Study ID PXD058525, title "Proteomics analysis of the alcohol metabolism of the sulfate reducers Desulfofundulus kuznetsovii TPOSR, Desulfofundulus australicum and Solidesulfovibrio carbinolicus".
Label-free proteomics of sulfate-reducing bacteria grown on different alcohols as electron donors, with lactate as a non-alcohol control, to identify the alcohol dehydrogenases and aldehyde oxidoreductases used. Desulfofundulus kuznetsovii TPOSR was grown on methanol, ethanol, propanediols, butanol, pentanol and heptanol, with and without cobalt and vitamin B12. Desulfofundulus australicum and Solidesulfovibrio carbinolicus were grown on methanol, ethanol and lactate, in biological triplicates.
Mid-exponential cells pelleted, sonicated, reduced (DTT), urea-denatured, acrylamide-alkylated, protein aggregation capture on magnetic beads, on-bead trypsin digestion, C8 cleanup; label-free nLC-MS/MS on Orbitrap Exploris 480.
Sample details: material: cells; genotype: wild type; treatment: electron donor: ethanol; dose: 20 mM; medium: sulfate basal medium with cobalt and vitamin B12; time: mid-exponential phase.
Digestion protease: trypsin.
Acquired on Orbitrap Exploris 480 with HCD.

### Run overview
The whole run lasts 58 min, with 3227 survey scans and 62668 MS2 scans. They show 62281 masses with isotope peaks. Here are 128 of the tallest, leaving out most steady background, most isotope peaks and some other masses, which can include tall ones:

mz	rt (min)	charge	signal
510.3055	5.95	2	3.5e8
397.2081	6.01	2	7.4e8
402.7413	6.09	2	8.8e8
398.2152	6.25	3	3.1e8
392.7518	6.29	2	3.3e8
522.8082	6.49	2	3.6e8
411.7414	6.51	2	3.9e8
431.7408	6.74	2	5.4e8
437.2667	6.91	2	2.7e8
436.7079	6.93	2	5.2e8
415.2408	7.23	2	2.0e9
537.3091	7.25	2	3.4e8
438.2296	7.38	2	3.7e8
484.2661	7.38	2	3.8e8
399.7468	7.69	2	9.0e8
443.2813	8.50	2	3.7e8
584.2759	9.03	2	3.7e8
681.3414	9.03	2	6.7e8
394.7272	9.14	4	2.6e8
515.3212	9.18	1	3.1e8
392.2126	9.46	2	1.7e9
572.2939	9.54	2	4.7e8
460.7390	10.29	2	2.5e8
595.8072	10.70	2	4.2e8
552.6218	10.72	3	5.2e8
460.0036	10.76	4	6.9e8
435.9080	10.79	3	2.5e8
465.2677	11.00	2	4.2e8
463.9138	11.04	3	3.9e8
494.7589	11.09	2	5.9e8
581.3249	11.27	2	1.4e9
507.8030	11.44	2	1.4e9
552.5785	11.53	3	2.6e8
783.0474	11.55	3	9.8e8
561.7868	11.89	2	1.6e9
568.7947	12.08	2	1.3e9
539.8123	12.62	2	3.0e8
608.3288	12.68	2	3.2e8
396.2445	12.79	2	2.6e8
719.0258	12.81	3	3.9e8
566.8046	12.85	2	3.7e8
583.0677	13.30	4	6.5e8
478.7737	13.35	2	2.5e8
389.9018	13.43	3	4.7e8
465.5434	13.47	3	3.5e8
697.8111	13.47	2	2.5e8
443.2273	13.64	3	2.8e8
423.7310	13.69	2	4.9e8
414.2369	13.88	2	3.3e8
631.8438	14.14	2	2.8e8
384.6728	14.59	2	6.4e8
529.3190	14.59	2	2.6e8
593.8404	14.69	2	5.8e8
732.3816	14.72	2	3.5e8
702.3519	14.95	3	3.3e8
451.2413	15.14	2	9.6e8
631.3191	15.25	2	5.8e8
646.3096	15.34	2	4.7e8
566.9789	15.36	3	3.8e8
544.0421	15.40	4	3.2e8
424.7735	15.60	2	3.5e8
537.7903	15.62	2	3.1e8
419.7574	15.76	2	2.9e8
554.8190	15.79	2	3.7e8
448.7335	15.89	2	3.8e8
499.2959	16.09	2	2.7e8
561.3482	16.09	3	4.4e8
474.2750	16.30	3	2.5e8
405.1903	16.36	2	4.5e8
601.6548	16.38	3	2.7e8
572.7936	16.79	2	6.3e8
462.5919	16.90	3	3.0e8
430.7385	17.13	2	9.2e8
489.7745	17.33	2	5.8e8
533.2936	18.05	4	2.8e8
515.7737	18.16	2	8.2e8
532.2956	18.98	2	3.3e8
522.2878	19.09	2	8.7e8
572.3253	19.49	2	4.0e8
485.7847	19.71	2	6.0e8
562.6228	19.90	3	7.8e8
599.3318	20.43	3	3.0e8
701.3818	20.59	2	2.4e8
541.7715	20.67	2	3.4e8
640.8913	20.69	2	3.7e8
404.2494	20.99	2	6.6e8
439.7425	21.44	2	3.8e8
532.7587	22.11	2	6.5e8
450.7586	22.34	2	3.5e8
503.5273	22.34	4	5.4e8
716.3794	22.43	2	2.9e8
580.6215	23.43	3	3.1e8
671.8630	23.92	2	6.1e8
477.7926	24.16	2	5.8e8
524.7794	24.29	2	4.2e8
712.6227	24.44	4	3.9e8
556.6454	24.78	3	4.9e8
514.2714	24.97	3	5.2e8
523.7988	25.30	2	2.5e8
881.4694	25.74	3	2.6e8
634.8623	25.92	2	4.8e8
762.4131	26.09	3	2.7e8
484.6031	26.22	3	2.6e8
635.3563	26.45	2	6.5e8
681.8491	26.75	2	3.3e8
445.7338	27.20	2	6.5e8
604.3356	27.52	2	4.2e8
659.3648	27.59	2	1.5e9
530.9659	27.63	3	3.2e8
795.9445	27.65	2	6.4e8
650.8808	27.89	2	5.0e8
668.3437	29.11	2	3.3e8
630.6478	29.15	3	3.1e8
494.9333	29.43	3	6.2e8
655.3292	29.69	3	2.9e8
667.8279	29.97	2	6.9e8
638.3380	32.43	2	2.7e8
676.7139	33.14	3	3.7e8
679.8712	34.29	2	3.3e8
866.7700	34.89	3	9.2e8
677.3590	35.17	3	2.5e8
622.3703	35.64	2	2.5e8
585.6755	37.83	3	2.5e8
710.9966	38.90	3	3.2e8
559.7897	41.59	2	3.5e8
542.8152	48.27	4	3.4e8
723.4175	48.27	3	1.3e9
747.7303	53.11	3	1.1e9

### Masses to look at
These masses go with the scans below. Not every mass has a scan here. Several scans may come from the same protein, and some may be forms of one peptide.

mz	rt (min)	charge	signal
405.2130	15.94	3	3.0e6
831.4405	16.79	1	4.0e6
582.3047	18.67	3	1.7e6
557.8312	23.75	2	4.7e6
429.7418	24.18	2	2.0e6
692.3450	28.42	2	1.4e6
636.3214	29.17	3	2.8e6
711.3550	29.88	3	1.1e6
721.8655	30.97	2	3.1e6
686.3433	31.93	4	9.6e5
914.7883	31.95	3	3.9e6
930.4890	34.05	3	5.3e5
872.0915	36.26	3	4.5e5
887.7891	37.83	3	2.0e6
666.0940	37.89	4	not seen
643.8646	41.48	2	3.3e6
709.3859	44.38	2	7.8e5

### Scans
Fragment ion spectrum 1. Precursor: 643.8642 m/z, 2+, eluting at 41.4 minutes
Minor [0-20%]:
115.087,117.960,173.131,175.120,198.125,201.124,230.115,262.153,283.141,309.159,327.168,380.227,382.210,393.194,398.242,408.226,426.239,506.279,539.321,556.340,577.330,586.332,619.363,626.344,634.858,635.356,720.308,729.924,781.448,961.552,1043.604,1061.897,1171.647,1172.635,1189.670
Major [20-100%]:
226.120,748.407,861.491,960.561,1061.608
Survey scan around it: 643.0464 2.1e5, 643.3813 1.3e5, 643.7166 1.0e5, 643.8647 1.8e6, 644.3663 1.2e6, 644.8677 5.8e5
Fragment ions: {"y1": 175.120, "y2": 262.153, "y3": 393.194, "y4": 506.279, "y5": 619.363, "y6": 748.407, "y7": 861.491, "y8": 960.561, "y9": 1061.608, "y10": 1189.670, "b2": 226.120, "b3": 327.168, "b4": 426.239, "b5": 539.321, "b7": 781.448, "y9-H2O": 1043.604, "y10-H2O": 1171.647, "y10-NH3": 1172.635, "y10-H2O++": 586.332, "b3-H2O": 309.159, "b4-H2O": 408.226, "a2": 198.125, "a4": 398.242, "p-H2O++": 634.858, "p-NH3++": 635.356, "internal TV-CO": 173.131, "internal TV": 201.124, "internal QT": 230.115}
Peptide call: PQTVIELLMSR
Reliability: very high, 99%
Source protein: Indole-3-pyruvate decarboxylase (C3Y92_12130, A0A4P6HMI1, Solidesulfovibrio carbinolicus)

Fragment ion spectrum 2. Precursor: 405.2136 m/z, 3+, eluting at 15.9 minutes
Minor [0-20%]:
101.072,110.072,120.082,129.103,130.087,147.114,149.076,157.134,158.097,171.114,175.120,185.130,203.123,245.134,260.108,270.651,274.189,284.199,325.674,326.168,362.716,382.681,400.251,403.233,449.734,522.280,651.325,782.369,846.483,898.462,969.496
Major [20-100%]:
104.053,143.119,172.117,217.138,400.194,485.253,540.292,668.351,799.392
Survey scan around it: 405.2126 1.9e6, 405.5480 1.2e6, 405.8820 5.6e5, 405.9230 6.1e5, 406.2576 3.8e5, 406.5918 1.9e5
Fragment ions: {"y1": 175.120, "y2": 274.189, "y3": 403.233, "y4": 540.292, "y4++": 270.651, "y5": 668.351, "y6": 799.392, "y7": 898.462, "y7++": 449.734, "y8": 969.496, "y8++": 485.253, "b2": 245.134, "y4-H2O": 522.280, "y5-NH3": 651.325, "y5-H2O++": 325.674, "y5-NH3++": 326.168, "y6-NH3": 782.369, "a2": 217.138, "internal AV-CO": 143.119, "internal IA-CO": 157.134, "internal AV": 171.114, "internal IA": 185.130, "internal MQ": 260.108, "internal IAV": 284.199, "imm(Q)": 101.072, "imm(M)": 104.053, "imm(H)": 110.072}
Peptide call: MIAVMQHEVR
Reliability: very high, 99%
Source protein: Indole-3-pyruvate decarboxylase (C3Y92_12130, A0A4P6HMI1, Solidesulfovibrio carbinolicus)

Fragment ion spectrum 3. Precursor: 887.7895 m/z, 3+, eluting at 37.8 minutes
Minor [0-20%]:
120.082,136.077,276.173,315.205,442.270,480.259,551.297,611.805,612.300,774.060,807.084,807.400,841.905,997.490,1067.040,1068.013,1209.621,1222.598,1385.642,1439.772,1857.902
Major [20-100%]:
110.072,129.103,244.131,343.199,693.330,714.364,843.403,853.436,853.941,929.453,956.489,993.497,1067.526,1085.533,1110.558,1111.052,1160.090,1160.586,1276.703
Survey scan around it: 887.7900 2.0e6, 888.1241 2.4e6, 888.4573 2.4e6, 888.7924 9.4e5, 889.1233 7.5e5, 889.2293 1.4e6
Fragment ions: {"y2": 276.173, "y4": 480.259, "y5": 551.297, "y6": 714.364, "y7": 843.403, "y8": 956.489, "y9": 1085.533, "y10": 1222.598, "y10++": 611.805, "y11": 1385.642, "y11++": 693.330, "y13++": 807.400, "y15": 1857.902, "y15++": 929.453, "y16++": 993.497, "y17++": 1067.040, "y18++": 1110.558, "y19++": 1160.090, "y20++": 1209.621, "b3": 244.131, "b4": 343.199, "b5": 442.270, "b12": 1276.703, "b13": 1439.772, "b15++": 853.436, "y9-H2O": 1067.526, "b20-H2O++": 1111.052, "a4": 315.205, "imm(H)": 110.072, "imm(F)": 120.082, "imm(Y)": 136.077, "b15++ iso1": 853.941, "y19++ iso1": 1160.586}
Peptide call: SGVVVSFKPFLDYHEIEYAGFTR
Reliability: very high, 99%
Source protein: Uncharacterized protein (C3Y92_20585, A0A4P6HS23, Solidesulfovibrio carbinolicus)

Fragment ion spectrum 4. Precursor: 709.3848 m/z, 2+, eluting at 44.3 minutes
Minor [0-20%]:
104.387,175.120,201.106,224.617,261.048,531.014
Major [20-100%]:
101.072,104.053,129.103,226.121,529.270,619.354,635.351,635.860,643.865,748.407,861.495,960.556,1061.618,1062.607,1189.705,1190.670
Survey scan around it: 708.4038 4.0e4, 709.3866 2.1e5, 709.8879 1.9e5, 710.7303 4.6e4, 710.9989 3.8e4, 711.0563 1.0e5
Against scan 1, the neutral mass is about 131.04 Da heavier. Shared peaks include that scan's y1, y5, y6, y7, y8 and y9.
Fragment ions: {"y1": 175.120, "y5": 619.354, "y6": 748.407, "y7": 861.495, "y8": 960.556, "y9": 1061.618, "y11++": 643.865, "y11-NH3++": 635.351, "a2": 201.106, "internal PQ": 226.121, "imm(Q)": 101.072, "imm(M)": 104.053}
Peptide call: MPQTVIELLMSR
Reliability: very high, 99%
Source protein: Indole-3-pyruvate decarboxylase (C3Y92_12130, A0A4P6HMI1, Solidesulfovibrio carbinolicus)

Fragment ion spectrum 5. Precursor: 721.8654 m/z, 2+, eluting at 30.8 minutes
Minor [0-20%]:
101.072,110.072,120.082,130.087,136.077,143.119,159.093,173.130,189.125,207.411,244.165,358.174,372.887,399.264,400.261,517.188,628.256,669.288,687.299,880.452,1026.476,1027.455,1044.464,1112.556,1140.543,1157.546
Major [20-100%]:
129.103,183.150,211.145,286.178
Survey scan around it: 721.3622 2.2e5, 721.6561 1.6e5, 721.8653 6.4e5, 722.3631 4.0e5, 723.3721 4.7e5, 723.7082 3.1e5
Fragment ions: {"y2": 189.125, "y3": 286.178, "y4": 399.264, "b6": 517.188, "b8": 687.299, "b11": 1044.464, "b12": 1157.546, "b8-H2O": 669.288, "internal LP-CO": 183.150, "internal LP": 211.145, "internal TQQ": 358.174, "imm(Q)": 101.072}
Peptide call: SGGDAEGLTQQLPLG
Reliability: high, 90%
Source protein: Uncharacterized protein (C3Y92_20585, A0A4P6HS23, Solidesulfovibrio carbinolicus)

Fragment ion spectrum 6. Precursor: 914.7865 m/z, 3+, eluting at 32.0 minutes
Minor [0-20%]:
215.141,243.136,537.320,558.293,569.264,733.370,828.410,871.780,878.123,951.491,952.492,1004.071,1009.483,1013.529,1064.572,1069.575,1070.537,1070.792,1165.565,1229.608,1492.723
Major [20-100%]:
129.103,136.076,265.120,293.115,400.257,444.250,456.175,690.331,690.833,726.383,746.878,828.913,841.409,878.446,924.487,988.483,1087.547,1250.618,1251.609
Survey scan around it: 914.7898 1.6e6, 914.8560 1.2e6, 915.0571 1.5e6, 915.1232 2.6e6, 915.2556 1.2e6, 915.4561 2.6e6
Fragment ions: {"y4": 444.250, "y5": 558.293, "y7": 726.383, "y8": 841.409, "y9": 988.483, "y10": 1087.547, "y11": 1250.618, "b7": 924.487, "b11++": 690.331, "b12": 1492.723, "b12++": 746.878, "b13++": 828.410, "b15++": 951.491, "y1-H2O": 129.103, "y10-NH3": 1070.537, "internal IE-CO": 215.141, "internal IE": 243.136, "internal EY-CO": 265.120, "internal EY": 293.115, "internal DPEN": 456.175, "internal PENDL": 569.264, "imm(Y)": 136.076, "b11++ iso1": 690.833}
Peptide call: KFKIEYDPENDLYVFDPANPAEK
Reliability: high, 90%
Source protein: Uncharacterized protein (C3Y92_20585, A0A4P6HS23, Solidesulfovibrio carbinolicus)

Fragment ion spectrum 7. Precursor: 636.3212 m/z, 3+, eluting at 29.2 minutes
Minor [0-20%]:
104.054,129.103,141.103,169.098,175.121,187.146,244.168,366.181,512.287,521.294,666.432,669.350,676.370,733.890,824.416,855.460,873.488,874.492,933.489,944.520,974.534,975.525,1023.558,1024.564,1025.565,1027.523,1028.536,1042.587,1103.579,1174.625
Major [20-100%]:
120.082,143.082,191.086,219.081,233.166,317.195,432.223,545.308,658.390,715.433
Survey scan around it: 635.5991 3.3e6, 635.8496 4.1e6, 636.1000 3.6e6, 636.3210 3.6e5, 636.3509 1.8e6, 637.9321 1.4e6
Fragment ions: {"y6": 715.433, "y9": 974.534, "y10": 1103.579, "y11": 1174.625, "y1-H2O": 129.103, "a2": 233.166, "imm(M)": 104.054, "imm(F)": 120.082}
Peptide call: FIDDLEAEGAMPIAMRK
Reliability: high, 90%
Source protein: Uncharacterized protein (C3Y92_20585, A0A4P6HS23, Solidesulfovibrio carbinolicus)
Likely co-fragmented peptide: SMLTVHIDGKTTTIPAGGTILDAAR (4+), giving y1 175.121, b2 219.081, y3 317.195, y4 432.223, y5 545.308, y6 658.390, y10 944.520

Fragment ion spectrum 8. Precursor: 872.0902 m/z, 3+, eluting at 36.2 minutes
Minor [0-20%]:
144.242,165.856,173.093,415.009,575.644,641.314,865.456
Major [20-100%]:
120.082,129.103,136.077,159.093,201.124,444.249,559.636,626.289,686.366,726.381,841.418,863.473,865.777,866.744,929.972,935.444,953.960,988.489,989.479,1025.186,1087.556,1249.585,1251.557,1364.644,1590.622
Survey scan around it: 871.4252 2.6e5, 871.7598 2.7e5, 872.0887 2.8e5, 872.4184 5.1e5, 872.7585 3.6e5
Compared with scan 6, the neutral mass is about 128.09 Da lighter. The peaks in common include scan 6's y4, y7, y8, y9 and y10. Moved by the same mass, divided by the ion's charge: that scan's b11++ to 626.289 (b10++ here), b12 to 1364.644 (b11 here).
Fragment ions: {"y4": 444.249, "y7": 726.381, "y8": 841.418, "y9": 988.489, "y10": 1087.556, "b10": 1251.557, "b10++": 626.289, "b11": 1364.644, "y1-H2O": 129.103, "imm(F)": 120.082, "imm(Y)": 136.077}
Peptide call: FKIEYDPENDLYVFDPANPAEK
Reliability: high, 90%
Source protein: Uncharacterized protein (C3Y92_20585, A0A4P6HS23, Solidesulfovibrio carbinolicus)

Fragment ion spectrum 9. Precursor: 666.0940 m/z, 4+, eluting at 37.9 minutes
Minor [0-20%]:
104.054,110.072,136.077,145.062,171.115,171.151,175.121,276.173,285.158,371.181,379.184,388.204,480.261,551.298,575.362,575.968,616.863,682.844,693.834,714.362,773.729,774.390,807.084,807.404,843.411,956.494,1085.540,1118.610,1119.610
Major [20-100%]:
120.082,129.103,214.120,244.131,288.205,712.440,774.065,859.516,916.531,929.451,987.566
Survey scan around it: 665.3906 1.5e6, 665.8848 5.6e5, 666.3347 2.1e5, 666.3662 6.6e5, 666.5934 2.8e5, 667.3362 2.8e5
Same neutral mass as scan 3, in a different charge state and at about the same time. Recurring here: scan 3's y2, y4, y5, y6, y7, y8, y9 and y15++.
Fragment ions: {"y1": 175.121, "y2": 276.173, "y4": 480.261, "y5": 551.298, "y6": 714.362, "y7": 843.411, "y8": 956.494, "y9": 1085.540, "y15++": 929.451, "y19+++": 773.729, "b2": 145.062, "b3": 244.131, "imm(H)": 110.072, "imm(F)": 120.082, "imm(Y)": 136.077}
Peptide call: SGVVVSFKPFLDYHEIEYAGFTR
Reliability: very high, 99%
Source protein: Uncharacterized protein (C3Y92_20585, A0A4P6HS23, Solidesulfovibrio carbinolicus)
Likely co-fragmented peptide: GGVMAGFPLVDIR (2+), giving b3 214.120, y2 288.205, y6 712.440, y7 859.516, y8 916.531, y9 987.566, y10 1118.610

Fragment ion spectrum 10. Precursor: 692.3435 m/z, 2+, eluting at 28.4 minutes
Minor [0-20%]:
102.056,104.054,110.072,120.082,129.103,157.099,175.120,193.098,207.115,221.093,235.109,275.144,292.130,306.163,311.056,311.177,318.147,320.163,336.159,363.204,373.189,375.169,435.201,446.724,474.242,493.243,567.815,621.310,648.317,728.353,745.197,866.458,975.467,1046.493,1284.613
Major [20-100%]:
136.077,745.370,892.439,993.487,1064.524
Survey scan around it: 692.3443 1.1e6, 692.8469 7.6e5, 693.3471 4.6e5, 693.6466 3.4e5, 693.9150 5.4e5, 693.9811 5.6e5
Fragment ions: {"y1": 175.120, "y2": 306.163, "y3": 435.201, "y5": 648.317, "y6": 745.370, "y6++": 373.189, "y7": 892.439, "y7++": 446.724, "y8": 993.487, "y9": 1064.524, "y11": 1284.613, "b2": 157.099, "b3": 320.163, "b5-H2O": 474.242, "b6-H2O": 621.310, "a2": 129.103, "internal GY-CO": 193.098, "internal YA-CO": 207.115, "internal GY": 221.093, "internal YA": 235.109, "internal GYA": 292.130, "internal YAT-H2O": 318.147, "internal YAT": 336.159, "imm(E)": 102.056, "imm(M)": 104.054, "imm(F)": 120.082, "imm(Y)": 136.077}
Peptide call: VGYATFPNVEMR
Reliability: very high, 99%
Source protein: Indole-3-pyruvate decarboxylase (C3Y92_12130, A0A4P6HMI1, Solidesulfovibrio carbinolicus)

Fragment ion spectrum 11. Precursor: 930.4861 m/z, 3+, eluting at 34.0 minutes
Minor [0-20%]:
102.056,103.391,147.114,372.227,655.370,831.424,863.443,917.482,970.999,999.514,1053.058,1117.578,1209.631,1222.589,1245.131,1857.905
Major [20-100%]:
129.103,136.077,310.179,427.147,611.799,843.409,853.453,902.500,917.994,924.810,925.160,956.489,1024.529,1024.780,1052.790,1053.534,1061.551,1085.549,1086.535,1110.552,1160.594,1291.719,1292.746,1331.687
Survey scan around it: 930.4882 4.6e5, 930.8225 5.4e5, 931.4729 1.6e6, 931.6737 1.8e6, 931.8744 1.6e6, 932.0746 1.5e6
Against scan 9, the neutral mass is about 128.09 Da heavier. Recurring here: scan 9's y7, y8 and y9. Shifted by that mass: that scan's b3 to 372.227 (b4 here).
Fragment ions: {"y7": 843.409, "y8": 956.489, "y9": 1085.549, "y10": 1222.589, "y10++": 611.799, "y15": 1857.905, "y18++": 1110.552, "y20++": 1209.631, "b4": 372.227, "b16++": 917.482, "p-NH3+++": 924.810, "imm(E)": 102.056, "imm(Y)": 136.077}
Peptide call: KSGVVVSFKPFLDYHEIEYAGFTR
Reliability: high, 90%
Source protein: Uncharacterized protein (C3Y92_20585, A0A4P6HS23, Solidesulfovibrio carbinolicus)

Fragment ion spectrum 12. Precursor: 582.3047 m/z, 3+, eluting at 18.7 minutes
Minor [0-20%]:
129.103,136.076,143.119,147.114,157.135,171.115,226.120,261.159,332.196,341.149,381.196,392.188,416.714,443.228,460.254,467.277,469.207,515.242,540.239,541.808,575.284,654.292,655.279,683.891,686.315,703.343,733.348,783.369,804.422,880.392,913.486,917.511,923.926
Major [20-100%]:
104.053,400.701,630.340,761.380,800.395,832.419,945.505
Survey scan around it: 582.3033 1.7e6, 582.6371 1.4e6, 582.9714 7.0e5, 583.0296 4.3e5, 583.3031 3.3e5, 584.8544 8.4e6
Fragment ions: {"y1": 147.114, "y2": 261.159, "y3": 332.196, "y4": 460.254, "y5": 575.284, "y6": 703.343, "y7": 800.395, "y7++": 400.701, "y8": 913.486, "b4": 467.277, "b5": 630.340, "b6": 761.380, "b6++": 381.196, "b7": 832.419, "b7++": 416.714, "b8": 945.505, "y1-H2O": 129.103, "y4-NH3": 443.228, "y6-NH3": 686.315, "y7-NH3": 783.369, "y7-NH3++": 392.188, "a7": 804.422, "a8": 917.511, "internal PQ": 226.120, "internal PQD": 341.149, "internal PQDQ": 469.207, "internal PQDQAN": 654.292, "imm(M)": 104.053, "imm(Y)": 136.076}
Peptide call: NRPVYMALPQDQANK
Reliability: very high, 99%
Source protein: Indole-3-pyruvate decarboxylase (C3Y92_12130, A0A4P6HMI1, Solidesulfovibrio carbinolicus)

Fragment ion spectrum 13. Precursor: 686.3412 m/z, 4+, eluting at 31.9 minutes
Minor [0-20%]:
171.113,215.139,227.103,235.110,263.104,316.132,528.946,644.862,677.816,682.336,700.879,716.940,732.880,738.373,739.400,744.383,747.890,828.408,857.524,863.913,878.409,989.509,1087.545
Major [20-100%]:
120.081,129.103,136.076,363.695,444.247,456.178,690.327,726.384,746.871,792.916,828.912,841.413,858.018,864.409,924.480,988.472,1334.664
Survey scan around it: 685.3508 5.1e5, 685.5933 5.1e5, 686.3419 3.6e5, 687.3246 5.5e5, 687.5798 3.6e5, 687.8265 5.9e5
Same neutral mass as scan 6, at another charge and at about the same time. Recurring here: scan 6's b11++, b12++, b13++, y4, y7, y8, y9 and y10.
Fragment ions: {"y4": 444.247, "y7": 726.384, "y7++": 363.695, "y8": 841.413, "y9": 988.472, "y10": 1087.545, "y12++": 682.336, "b7": 924.480, "b11++": 690.327, "b12++": 746.871, "b13++": 828.408, "y1-H2O": 129.103, "internal PE": 227.103, "internal FD-CO": 235.110, "internal FD": 263.104, "imm(F)": 120.081, "imm(Y)": 136.076, "b13++ iso1": 828.912}
Peptide call: KFKIEYDPENDLYVFDPANPAEK
Reliability: high, 90%
Source protein: Uncharacterized protein (C3Y92_20585, A0A4P6HS23, Solidesulfovibrio carbinolicus)

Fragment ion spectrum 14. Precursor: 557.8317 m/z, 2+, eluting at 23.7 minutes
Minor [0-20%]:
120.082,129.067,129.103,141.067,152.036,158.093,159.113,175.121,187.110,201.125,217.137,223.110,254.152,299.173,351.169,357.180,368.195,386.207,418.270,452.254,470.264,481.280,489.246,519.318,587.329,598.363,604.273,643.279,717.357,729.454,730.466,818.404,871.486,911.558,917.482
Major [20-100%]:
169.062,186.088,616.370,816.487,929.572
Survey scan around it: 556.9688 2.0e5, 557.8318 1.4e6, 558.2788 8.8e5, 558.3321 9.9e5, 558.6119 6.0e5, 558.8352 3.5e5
Fragment ions: {"y4": 418.270, "y5": 519.318, "y6": 616.370, "y7": 729.454, "y8": 816.487, "y9": 929.572, "b2": 186.088, "b3": 299.173, "b4": 386.207, "y1-H2O": 129.103, "y6-H2O": 598.363, "y9-H2O": 911.558, "b2-NH3": 169.062, "b4-H2O": 368.195, "b5-H2O": 481.280, "a2": 158.093, "internal LS": 201.125, "internal PTGT": 357.180, "internal PTGTL": 470.264}
Peptide call: GQLSIPTGTLK
Reliability: very high, 99%
Source protein: Uncharacterized protein (C3Y92_20585, A0A4P6HS23, Solidesulfovibrio carbinolicus)
Likely co-fragmented peptide: NAAEGEAIVTLDGQER (3+), giving y1 175.121, y4 489.246, y5 604.273, y6 717.357, y7 818.404

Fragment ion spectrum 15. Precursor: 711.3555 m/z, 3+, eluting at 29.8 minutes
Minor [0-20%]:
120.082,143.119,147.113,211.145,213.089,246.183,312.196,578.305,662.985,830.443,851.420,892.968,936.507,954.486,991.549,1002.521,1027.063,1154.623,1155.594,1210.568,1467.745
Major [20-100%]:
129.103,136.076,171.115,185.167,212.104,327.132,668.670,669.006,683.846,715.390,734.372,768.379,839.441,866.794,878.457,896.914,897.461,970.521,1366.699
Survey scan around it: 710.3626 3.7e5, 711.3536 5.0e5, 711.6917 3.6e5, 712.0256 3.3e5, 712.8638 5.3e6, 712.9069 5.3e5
Fragment ions: {"y1": 147.113, "y5": 715.390, "y6": 878.457, "y7": 991.549, "y10": 1366.699, "y10++": 683.846, "y11": 1467.745, "y11++": 734.372, "y13++": 839.441, "y16+++": 668.670, "y1-H2O": 129.103, "y13-H2O++": 830.443, "internal PIT": 312.196, "internal PND": 327.132, "imm(Y)": 136.076}
Peptide call: GAPNDPITPDYLYPRWEK
Reliability: high, 90%
Source protein: Indole-3-pyruvate decarboxylase (C3Y92_12130, A0A4P6HMI1, Solidesulfovibrio carbinolicus)

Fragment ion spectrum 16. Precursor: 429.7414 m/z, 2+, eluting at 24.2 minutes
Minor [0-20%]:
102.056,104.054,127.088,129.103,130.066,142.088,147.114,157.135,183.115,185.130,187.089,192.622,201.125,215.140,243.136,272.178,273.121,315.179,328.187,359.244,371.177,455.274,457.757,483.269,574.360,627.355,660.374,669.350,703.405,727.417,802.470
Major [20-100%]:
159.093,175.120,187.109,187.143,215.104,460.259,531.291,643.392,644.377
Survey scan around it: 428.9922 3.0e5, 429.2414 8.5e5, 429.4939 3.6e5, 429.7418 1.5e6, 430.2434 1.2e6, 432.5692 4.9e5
Fragment ions: {"y1": 175.120, "y4": 460.259, "y5": 531.291, "y6": 644.377, "b2": 215.104, "b3": 328.187, "y2-NH3": 273.121, "y6-NH3": 627.355, "a2": 187.109, "internal LA-CO": 157.135, "internal LA": 185.130}
Peptide call: DVLAGLDR
Reliability: high, 95%
Source protein: Indole-3-pyruvate decarboxylase (C3Y92_12130, A0A4P6HMI1, Solidesulfovibrio carbinolicus)
Likely co-fragmented peptide: RGTPAWLEVEGEKLK (4+), giving y1 147.114, b3 315.179, b5 483.269, y5 574.360, b6 669.350, y6 703.405, y7 802.470

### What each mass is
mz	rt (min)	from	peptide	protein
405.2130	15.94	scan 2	MIAVMQHEVR	Indole-3-pyruvate decarboxylase (A0A4P6HMI1)
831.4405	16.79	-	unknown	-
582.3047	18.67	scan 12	NRPVYMALPQDQANK	Indole-3-pyruvate decarboxylase (A0A4P6HMI1)
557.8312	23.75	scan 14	GQLSIPTGTLK	Uncharacterized protein (A0A4P6HS23)
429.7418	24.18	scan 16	DVLAGLDR	Indole-3-pyruvate decarboxylase (A0A4P6HMI1)
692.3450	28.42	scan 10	VGYATFPNVEMR	Indole-3-pyruvate decarboxylase (A0A4P6HMI1)
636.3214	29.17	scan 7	FIDDLEAEGAMPIAMRK	Uncharacterized protein (A0A4P6HS23)
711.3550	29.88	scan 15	GAPNDPITPDYLYPRWEK	Indole-3-pyruvate decarboxylase (A0A4P6HMI1)
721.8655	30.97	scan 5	SGGDAEGLTQQLPLG	Uncharacterized protein (A0A4P6HS23)
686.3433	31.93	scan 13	KFKIEYDPENDLYVFDPANPAEK	Uncharacterized protein (A0A4P6HS23)
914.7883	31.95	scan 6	KFKIEYDPENDLYVFDPANPAEK	Uncharacterized protein (A0A4P6HS23)
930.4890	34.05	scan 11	KSGVVVSFKPFLDYHEIEYAGFTR	Uncharacterized protein (A0A4P6HS23)
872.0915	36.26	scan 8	FKIEYDPENDLYVFDPANPAEK	Uncharacterized protein (A0A4P6HS23)
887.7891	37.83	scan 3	SGVVVSFKPFLDYHEIEYAGFTR	Uncharacterized protein (A0A4P6HS23)
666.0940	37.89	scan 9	SGVVVSFKPFLDYHEIEYAGFTR	Uncharacterized protein (A0A4P6HS23)
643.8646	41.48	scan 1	PQTVIELLMSR	Indole-3-pyruvate decarboxylase (A0A4P6HMI1)
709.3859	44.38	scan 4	MPQTVIELLMSR	Indole-3-pyruvate decarboxylase (A0A4P6HMI1)

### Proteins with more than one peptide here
- Scans 1, 2, 4, 10, 12, 15 and 16: 7 peptides of Indole-3-pyruvate decarboxylase (C3Y92_12130, A0A4P6HMI1, Solidesulfovibrio carbinolicus). These scans cover residues 1-12, 158-172, 301-330 and 350-367 of its 550 residues.
- Scans 3, 5, 6, 7, 8, 9, 11, 13 and 14: 7 peptides of Uncharacterized protein (C3Y92_20585, A0A4P6HS23, Solidesulfovibrio carbinolicus). These scans cover residues 23-33, 58-120 and 130-144 of its 144 residues.